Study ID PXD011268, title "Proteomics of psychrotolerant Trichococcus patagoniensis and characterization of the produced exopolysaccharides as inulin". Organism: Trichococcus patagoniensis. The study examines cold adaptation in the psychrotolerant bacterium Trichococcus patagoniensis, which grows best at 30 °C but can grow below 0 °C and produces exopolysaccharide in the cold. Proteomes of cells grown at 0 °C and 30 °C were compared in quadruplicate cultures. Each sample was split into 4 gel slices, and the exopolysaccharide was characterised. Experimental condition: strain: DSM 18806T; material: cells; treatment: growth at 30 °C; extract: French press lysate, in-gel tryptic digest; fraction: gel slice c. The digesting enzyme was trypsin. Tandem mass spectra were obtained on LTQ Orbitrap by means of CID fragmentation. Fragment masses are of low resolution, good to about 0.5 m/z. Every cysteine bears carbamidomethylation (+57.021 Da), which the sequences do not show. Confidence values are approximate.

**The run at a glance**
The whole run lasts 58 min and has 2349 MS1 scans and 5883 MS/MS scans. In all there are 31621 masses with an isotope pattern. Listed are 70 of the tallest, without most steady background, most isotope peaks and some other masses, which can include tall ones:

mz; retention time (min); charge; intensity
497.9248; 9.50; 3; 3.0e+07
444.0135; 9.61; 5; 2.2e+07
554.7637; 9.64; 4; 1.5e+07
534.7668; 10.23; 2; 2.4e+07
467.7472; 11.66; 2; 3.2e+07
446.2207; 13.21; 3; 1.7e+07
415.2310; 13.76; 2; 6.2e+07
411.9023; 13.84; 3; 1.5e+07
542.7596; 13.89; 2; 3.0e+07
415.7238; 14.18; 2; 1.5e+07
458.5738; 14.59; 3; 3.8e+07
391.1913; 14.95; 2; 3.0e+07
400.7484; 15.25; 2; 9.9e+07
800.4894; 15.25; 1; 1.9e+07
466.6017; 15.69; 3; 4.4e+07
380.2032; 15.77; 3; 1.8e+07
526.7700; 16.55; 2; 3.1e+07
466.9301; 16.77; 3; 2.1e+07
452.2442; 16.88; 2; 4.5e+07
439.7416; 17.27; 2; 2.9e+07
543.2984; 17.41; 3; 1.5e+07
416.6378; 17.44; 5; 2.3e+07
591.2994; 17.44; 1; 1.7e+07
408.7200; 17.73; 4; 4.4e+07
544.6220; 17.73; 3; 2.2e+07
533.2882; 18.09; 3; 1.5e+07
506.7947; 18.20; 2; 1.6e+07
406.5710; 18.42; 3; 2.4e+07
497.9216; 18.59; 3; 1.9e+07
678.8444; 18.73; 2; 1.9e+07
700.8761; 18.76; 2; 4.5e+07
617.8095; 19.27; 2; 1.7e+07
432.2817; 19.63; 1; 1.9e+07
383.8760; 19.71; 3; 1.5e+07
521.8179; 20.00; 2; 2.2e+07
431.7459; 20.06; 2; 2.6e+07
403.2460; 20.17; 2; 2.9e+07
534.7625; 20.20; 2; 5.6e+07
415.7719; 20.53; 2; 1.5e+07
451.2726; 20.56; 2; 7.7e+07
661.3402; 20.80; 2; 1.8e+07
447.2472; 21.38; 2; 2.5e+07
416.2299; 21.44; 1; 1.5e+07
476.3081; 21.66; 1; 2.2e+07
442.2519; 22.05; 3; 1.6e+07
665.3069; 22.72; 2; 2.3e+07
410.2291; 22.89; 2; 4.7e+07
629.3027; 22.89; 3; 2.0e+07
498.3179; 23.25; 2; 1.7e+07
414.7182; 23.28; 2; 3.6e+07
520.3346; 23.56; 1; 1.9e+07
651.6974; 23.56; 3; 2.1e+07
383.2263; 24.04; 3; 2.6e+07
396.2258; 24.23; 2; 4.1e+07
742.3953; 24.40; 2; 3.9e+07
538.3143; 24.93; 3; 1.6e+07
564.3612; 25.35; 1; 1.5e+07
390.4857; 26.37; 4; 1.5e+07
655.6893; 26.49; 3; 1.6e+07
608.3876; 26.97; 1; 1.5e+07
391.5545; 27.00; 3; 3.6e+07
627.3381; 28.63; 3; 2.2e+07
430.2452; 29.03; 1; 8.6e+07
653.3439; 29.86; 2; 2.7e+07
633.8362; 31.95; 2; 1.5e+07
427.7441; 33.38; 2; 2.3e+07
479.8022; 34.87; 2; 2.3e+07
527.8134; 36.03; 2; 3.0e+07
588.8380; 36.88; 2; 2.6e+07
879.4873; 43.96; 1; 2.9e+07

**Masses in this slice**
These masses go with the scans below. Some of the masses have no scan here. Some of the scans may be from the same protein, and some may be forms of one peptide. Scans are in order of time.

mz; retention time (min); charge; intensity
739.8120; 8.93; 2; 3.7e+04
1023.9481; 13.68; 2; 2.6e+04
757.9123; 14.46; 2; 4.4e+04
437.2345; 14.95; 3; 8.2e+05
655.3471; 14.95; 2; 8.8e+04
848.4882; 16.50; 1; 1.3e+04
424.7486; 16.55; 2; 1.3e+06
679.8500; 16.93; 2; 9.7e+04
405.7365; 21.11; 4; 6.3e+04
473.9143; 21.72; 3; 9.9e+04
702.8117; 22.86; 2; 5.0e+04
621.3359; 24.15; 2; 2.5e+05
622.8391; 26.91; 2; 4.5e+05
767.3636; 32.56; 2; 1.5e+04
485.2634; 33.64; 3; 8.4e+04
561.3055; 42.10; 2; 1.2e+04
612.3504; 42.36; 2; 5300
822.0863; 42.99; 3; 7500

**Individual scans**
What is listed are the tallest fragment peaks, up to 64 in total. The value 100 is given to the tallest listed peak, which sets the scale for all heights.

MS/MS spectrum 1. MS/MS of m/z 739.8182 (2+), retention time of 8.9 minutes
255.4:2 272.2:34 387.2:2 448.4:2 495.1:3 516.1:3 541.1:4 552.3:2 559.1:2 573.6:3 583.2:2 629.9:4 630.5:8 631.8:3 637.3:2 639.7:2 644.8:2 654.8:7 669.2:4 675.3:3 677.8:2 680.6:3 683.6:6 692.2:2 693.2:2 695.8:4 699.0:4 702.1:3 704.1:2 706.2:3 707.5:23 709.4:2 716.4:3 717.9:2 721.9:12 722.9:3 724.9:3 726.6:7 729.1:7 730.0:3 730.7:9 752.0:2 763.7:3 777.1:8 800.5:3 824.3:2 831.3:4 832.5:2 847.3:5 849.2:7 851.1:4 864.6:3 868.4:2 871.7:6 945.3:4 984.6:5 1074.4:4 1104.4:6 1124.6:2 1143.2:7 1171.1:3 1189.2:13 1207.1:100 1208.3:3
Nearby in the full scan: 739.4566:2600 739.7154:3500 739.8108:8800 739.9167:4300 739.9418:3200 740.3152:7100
Ranking:
#1 LGGM[+15.9949]SNSGEGGEDPR [0.99]
From: Glutamate synthase (NADH) large subunit (C8U37_10539, A0A2T5IMV9)
Ions assigned: {"1207.1": "b13", "272.2": "y2", "1189.2": "b13-H2O", "730.7": "prec-H2O++", "849.2": "b9", "1104.4": "y11", "1074.4": "b12-H2O", "945.3": "b11-H2O", "831.3": "b9-H2O", "702.1": "b8-H2O", "1208.3": "b13 13C", "516.1": "y4", "832.5": "b9-H2O 13C", "387.2": "y3", "559.1": "b6-NH3"}

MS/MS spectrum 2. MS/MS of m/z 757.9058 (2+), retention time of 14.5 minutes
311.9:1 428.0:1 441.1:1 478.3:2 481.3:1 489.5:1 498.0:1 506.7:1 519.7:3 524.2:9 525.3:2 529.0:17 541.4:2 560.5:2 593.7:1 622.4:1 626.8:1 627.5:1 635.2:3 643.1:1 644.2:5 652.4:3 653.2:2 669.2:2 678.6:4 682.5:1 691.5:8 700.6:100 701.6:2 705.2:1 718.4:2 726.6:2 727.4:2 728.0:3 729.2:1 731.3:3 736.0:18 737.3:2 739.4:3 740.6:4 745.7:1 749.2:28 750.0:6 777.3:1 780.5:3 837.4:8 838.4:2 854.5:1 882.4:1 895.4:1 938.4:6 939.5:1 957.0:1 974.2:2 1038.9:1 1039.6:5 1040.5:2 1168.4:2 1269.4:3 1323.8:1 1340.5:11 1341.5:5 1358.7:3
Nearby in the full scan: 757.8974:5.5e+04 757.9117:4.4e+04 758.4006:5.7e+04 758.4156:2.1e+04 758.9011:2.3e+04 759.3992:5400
Ranking:
#1 DITETTGQQPIRR [0.99]
From: Putative pyruvate, phosphate dikinase regulatory protein (C8U37_10937, A0A2T5IKC6)
Ions assigned: {"700.6": "y12++", "749.2": "prec-H2O++", "529.0": "y9++", "1340.5": "b12", "524.2": "y4-NH3", "691.5": "y12-H2O++", "837.4": "y7-NH3", "938.4": "y8-NH3", "1341.5": "b12 13C", "1039.6": "y9-NH3", "652.4": "y5-NH3", "780.5": "y6-NH3", "1040.5": "y9-NH3 13C", "718.4": "b7", "838.4": "y7-NH3 13C", "525.3": "y4-NH3 13C", "939.5": "y8-NH3 13C"}

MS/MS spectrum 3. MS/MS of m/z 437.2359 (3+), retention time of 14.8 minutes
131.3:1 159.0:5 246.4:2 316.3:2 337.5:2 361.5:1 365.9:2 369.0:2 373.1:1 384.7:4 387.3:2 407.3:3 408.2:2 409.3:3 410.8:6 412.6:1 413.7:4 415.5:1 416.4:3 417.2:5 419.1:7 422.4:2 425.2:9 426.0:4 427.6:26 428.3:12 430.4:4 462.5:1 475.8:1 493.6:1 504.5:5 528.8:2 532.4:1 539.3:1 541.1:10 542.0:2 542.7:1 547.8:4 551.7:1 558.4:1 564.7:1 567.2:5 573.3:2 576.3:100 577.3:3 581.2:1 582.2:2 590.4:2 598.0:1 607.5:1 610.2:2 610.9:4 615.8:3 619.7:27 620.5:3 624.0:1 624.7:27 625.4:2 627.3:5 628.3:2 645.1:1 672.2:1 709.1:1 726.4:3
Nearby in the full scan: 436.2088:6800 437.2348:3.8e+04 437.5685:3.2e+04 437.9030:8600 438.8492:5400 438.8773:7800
Ranking:
#1 ASGSNQSAHLPLK [0.99]
From: Protein translocase subunit SecY (secY, A0A2T5IP83)
Ions assigned: {"576.3": "y11++", "619.7": "y12++", "159.0": "b2", "504.5": "y9++", "417.2": "b5", "547.8": "y10++"}

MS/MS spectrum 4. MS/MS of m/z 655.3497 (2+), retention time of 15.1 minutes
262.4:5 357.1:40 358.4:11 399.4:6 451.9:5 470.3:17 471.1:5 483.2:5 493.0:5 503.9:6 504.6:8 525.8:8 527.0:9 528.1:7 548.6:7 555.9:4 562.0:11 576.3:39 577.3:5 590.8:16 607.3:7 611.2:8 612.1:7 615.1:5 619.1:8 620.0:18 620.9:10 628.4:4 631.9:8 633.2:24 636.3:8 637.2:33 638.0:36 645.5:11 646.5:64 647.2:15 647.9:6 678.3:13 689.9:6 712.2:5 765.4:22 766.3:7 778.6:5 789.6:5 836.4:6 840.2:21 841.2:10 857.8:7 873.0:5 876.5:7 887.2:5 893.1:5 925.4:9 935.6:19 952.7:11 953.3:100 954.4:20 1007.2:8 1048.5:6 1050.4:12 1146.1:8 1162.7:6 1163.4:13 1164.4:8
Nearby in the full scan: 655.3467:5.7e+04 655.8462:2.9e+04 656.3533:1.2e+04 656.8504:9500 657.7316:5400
Ranking:
#1 ASGSNQSAHLPLK [0.99]
From: Protein translocase subunit SecY (secY, A0A2T5IP83)
Ions assigned: {"953.3": "b10", "646.5": "prec-H2O++", "357.1": "y3", "576.3": "y11++", "765.4": "y7", "840.2": "b9", "954.4": "b10 13C", "620.0": "y12++", "470.3": "y4", "1163.4": "b12", "678.3": "y6", "1050.4": "b11", "841.2": "b9 13C", "527.0": "b6-H2O", "925.4": "a10", "1164.4": "b12 13C", "607.3": "y5", "766.3": "y7 13C", "615.1": "b7-NH3"}

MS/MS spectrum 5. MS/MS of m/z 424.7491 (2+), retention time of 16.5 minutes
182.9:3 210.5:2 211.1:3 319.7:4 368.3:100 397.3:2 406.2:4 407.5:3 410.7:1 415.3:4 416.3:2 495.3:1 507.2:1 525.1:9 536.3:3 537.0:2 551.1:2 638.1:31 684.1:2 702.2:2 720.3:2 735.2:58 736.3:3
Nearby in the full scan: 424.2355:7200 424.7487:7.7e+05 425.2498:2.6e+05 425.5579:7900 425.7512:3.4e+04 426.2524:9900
Ranking:
#1 IPIQYSK [0.99]
From: Protein translocase subunit SecY (secY, A0A2T5IP83)
Ions assigned: {"368.3": "y6++", "735.2": "y6", "638.1": "y5", "525.1": "y4", "319.7": "y5++", "211.1": "b2", "182.9": "a2", "736.3": "y6 13C", "702.2": "b6", "397.3": "y3"}

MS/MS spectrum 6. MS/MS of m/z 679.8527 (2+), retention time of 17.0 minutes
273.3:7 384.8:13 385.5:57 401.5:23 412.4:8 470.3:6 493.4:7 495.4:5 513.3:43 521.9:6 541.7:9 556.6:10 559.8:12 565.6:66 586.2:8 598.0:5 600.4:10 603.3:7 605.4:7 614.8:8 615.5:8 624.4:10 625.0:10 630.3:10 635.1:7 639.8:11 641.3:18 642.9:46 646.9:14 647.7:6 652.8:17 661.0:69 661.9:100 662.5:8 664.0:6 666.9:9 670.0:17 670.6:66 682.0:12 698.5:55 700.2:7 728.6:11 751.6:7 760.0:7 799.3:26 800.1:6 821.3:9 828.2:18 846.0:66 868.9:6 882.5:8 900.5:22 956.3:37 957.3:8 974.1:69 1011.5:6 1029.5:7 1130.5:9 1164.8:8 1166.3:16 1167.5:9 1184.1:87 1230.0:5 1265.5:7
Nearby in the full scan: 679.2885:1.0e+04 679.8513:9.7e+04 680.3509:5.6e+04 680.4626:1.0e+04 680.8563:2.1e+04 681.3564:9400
Ranking:
#1 DITETTGQQPIR [0.99]
From: Putative pyruvate, phosphate dikinase regulatory protein (C8U37_10937, A0A2T5IKC6)
Ions assigned: {"974.1": "b9", "661.0": "b6", "846.0": "b8", "670.6": "prec-H2O++", "565.6": "y10++", "698.5": "y6", "513.3": "y4", "956.3": "b9-H2O", "799.3": "y7", "900.5": "y8", "641.3": "y5", "828.2": "b8-H2O", "1166.3": "b11-H2O", "384.8": "y3", "556.6": "y10-H2O++", "1130.5": "y10", "882.5": "y8-H2O", "700.2": "b7-H2O", "1029.5": "y9", "1011.5": "y9-H2O"}

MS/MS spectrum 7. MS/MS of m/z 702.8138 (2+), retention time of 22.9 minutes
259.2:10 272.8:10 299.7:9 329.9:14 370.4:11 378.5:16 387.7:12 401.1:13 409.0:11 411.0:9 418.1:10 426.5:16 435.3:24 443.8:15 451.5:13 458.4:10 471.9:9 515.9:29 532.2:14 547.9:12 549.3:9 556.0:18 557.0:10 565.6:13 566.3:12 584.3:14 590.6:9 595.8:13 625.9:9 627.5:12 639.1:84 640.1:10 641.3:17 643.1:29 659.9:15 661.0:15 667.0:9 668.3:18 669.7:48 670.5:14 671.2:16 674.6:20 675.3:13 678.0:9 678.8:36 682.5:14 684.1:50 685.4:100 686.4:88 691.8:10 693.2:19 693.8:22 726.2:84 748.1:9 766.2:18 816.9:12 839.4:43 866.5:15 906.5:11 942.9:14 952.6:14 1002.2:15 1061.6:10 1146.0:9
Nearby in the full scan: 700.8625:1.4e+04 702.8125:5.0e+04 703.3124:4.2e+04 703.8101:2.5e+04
Ranking:
#1 GTEDYISGM[+15.9949]IM[+15.9949]R [0.99]
From: Protein translocase subunit SecY (secY, A0A2T5IP83)
Ions assigned: {"639.1": "y5", "726.2": "y6", "839.4": "y7", "435.3": "y3", "693.8": "prec-H2O++", "766.2": "b7", "1002.2": "y8", "547.9": "b5-H2O", "566.3": "b5", "418.1": "y3-NH3", "640.1": "y5 13C"}

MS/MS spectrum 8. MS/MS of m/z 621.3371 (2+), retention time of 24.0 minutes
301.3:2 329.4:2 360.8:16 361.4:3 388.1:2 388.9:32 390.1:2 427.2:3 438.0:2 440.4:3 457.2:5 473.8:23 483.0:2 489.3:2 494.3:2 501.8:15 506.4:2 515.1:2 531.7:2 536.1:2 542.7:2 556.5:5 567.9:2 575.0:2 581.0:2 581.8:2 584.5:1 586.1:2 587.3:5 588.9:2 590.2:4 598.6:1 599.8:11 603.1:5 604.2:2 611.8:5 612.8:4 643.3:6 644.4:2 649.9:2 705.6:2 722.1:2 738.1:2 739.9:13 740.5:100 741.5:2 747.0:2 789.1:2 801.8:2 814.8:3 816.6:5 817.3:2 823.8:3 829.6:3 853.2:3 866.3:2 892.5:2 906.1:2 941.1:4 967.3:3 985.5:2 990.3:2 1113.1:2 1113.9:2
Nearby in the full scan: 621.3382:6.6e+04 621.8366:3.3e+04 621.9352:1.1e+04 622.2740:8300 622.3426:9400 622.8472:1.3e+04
Ranking:
#1 [-17.0265]-QGGYIPSVRPGK [0.99]
From: Protein translocase subunit SecY (secY, A0A2T5IP83)
Ions assigned: {"740.5": "y7", "388.9": "b4", "360.8": "a4", "501.8": "b5", "643.3": "y6", "457.2": "y4", "941.1": "b9", "427.2": "y8++", "853.2": "y8", "581.0": "b6-H2O", "741.5": "y7 13C", "644.4": "y6 13C", "390.1": "b4 13C"}

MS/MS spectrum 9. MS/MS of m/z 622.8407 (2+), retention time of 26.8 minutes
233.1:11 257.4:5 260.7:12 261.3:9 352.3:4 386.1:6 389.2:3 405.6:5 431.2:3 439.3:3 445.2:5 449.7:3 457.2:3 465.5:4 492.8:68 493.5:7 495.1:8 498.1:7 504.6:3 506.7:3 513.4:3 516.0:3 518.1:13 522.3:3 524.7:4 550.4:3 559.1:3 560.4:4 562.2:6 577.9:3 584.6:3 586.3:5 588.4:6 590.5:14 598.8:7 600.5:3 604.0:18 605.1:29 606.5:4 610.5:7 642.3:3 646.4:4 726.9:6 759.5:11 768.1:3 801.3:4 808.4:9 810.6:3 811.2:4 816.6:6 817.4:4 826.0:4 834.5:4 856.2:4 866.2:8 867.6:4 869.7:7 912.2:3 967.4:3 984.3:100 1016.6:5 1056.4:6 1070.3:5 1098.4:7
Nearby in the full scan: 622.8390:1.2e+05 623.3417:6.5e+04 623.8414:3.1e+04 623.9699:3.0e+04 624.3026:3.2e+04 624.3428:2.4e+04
Ranking:
#1 M[+15.9949]IPQLQETIR [0.99]
From: V-type ATP synthase subunit D (atpD, A0A2T5IRF9)
Ions assigned: {"984.3": "y8", "492.8": "y8++", "518.1": "y4", "260.7": "b2", "233.1": "a2", "759.5": "y6", "1070.3": "b9", "856.2": "b7", "967.4": "y8-NH3", "389.2": "y3"}

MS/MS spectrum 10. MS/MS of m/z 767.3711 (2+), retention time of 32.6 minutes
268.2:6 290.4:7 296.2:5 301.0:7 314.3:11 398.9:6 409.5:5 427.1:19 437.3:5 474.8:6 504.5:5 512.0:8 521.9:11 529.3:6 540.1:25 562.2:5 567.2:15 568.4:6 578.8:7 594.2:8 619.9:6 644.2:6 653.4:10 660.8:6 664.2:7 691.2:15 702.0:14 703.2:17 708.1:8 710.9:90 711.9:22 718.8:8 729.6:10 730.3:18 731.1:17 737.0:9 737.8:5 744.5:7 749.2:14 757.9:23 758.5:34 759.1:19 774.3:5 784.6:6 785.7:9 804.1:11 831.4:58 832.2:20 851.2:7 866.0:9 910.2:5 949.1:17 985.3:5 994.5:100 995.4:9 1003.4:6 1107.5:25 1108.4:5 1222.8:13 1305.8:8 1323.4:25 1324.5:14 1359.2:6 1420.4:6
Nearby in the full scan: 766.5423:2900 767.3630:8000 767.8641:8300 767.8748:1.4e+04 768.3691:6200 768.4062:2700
Ranking:
#1 IPTDLYTYYNDR [0.99]
From: Protein translocase subunit SecY (secY, A0A2T5IP83)
Ions assigned: {"994.5": "y7", "710.9": "y11++", "831.4": "y6", "758.5": "prec-H2O++", "1323.4": "y10", "1107.5": "y8", "540.1": "b5", "832.2": "y6 13C", "759.1": "prec-NH3++", "427.1": "b4", "730.3": "y5", "703.2": "b6", "567.2": "y4", "702.0": "y11-H2O++", "1324.5": "y10 13C", "653.4": "y10-H2O++", "995.4": "y7 13C", "568.4": "y4 13C", "1420.4": "y11", "1108.4": "y8 13C"}

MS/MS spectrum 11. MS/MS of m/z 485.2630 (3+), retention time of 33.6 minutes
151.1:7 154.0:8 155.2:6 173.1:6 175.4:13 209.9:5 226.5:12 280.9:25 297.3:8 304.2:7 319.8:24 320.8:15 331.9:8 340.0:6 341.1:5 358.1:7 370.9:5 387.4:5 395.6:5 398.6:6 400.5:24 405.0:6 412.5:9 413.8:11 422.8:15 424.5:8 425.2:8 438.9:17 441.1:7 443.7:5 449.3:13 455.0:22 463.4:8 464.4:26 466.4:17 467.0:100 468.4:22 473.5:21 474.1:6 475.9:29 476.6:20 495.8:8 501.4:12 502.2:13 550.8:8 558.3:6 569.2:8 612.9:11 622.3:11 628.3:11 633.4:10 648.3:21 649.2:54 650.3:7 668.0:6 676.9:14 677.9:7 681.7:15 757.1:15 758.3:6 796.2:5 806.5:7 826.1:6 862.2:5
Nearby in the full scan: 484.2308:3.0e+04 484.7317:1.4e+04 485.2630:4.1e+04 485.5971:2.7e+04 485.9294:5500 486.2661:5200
Ranking:
#1 TSKTPLSM[+15.9949]FLANK [0.90]
From: Putative pyruvate, phosphate dikinase regulatory protein (C8U37_10937, A0A2T5IKC6)
Ions assigned: {"422.8": "b8-H2O++ or y11+++", "676.9": "y12++", "413.8": "y7++", "628.3": "b6", "633.4": "y11++"}

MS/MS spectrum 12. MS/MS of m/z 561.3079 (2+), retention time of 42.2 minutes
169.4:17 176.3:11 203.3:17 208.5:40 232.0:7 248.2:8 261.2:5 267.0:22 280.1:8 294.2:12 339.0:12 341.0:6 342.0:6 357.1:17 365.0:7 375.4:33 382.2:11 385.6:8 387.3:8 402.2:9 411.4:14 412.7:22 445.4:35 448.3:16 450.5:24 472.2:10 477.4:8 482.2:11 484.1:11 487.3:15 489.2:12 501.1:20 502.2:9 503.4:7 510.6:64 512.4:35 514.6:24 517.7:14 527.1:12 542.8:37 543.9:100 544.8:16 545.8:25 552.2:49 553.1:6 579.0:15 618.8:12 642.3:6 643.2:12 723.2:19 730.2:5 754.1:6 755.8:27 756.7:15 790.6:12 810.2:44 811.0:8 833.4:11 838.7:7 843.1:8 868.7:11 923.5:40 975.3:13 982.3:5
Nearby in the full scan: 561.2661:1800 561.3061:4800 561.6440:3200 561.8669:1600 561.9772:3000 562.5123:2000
Ranking:
#1 TPLSMFLANK [0.99]
From: Putative pyruvate, phosphate dikinase regulatory protein (C8U37_10937, A0A2T5IKC6)
Ions assigned: {"510.6": "y9++", "552.2": "prec-H2O++", "810.2": "y7", "923.5": "y8", "445.4": "y4", "723.2": "y6", "975.3": "b9", "294.2": "b3-H2O", "811.0": "y7 13C", "261.2": "y2"}

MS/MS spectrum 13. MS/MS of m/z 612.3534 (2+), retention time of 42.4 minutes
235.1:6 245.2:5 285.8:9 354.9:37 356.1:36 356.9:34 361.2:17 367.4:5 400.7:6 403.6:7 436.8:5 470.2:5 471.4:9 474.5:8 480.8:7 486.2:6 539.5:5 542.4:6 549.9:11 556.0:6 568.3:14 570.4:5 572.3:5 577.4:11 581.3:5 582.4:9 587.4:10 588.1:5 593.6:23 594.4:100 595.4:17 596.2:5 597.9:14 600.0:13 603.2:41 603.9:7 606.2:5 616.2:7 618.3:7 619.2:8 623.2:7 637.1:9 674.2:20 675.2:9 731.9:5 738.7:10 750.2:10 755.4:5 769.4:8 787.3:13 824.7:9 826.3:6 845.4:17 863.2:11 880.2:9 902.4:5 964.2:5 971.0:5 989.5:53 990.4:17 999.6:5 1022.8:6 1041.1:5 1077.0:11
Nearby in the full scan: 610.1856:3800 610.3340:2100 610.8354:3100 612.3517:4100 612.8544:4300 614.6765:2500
Ranking:
#1 FSSDLSLLTLK [0.99]
From: AraC-like DNA-binding protein (C8U37_11653, A0A2T5IFY8)
Ions assigned: {"989.5": "y9", "603.2": "prec-H2O++", "674.2": "y6", "361.2": "y3", "845.4": "b8-H2O", "990.4": "y9 13C", "787.3": "y7", "863.2": "b8", "549.9": "b5", "587.4": "y5", "750.2": "b7", "675.2": "y6 13C", "637.1": "b6", "769.4": "y7-H2O", "619.2": "b6-H2O", "235.1": "b2", "964.2": "b9", "436.8": "b4", "902.4": "y8"}

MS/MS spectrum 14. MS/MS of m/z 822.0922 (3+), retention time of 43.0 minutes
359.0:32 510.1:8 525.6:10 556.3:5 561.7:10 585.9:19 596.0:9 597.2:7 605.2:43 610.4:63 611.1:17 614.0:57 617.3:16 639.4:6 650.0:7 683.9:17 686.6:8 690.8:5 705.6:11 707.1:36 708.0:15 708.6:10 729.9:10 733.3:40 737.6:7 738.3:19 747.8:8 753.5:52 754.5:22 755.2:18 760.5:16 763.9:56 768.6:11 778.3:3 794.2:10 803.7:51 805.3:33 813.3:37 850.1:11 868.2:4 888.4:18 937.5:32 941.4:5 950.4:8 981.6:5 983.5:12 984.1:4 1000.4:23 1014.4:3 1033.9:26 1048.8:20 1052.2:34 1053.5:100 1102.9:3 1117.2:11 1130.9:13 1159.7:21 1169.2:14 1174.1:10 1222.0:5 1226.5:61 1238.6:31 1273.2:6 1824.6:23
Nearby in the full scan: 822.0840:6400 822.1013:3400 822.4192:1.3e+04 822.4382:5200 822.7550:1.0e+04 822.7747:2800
Ranking:
#1 VANLPIM[+15.9949]PEASVPDEIWQVDPK [0.90]
From: Putative pyruvate, phosphate dikinase regulatory protein (C8U37_10937, A0A2T5IKC6)
Ions assigned: {"1053.5": "b19++", "1226.5": "y10", "614.0": "y10++", "733.3": "y13-H2O++", "707.1": "y12++", "1052.2": "b10", "359.0": "y3", "1238.6": "b12", "1033.9": "y18++", "1159.7": "b21++", "738.3": "b7-NH3", "585.9": "y5", "755.2": "b7", "1174.1": "y21-H2O++", "868.2": "y7-NH3", "1014.4": "y8"}

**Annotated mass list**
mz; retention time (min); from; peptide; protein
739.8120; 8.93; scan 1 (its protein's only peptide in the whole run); LGGM[+15.9949]SNSGEGGEDPR; Glutamate synthase (NADH) large subunit (A0A2T5IMV9) (rests on one peptide)
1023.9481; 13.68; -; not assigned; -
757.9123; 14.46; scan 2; DITETTGQQPIRR; Putative pyruvate, phosphate dikinase regulatory protein (A0A2T5IKC6)
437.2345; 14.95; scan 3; ASGSNQSAHLPLK; secY
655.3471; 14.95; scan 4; ASGSNQSAHLPLK; secY
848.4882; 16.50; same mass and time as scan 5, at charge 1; IPIQYSK; secY
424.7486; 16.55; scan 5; IPIQYSK; secY
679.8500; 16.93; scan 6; DITETTGQQPIR; Putative pyruvate, phosphate dikinase regulatory protein (A0A2T5IKC6)
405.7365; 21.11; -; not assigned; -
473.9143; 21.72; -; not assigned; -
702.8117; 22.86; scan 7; GTEDYISGM[+15.9949]IM[+15.9949]R; secY
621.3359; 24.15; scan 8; [-17.0265]-QGGYIPSVRPGK; secY
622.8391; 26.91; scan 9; M[+15.9949]IPQLQETIR; atpD
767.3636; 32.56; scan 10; IPTDLYTYYNDR; secY
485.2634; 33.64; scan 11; TSKTPLSM[+15.9949]FLANK; Putative pyruvate, phosphate dikinase regulatory protein (A0A2T5IKC6)
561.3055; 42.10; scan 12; TPLSMFLANK; Putative pyruvate, phosphate dikinase regulatory protein (A0A2T5IKC6)
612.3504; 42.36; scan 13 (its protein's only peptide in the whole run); FSSDLSLLTLK; AraC-like DNA-binding protein (A0A2T5IFY8) (rests on one peptide)
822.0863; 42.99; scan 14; VANLPIM[+15.9949]PEASVPDEIWQVDPK; Putative pyruvate, phosphate dikinase regulatory protein (A0A2T5IKC6)

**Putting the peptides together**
- Scans 2, 6, 11, 12 and 14: 5 peptides of Putative pyruvate, phosphate dikinase regulatory protein (C8U37_10937, A0A2T5IKC6). These scans cover residues 100-112, 158-170 and 174-195 of its 278 residues.
- Scans 3, 4, 5, 7, 8 and 10: 5 peptides of Protein translocase subunit SecY (secY, A0A2T5IP83). These scans cover residues 191-202, 241-247, 249-261 and 343-366 of its 430 residues.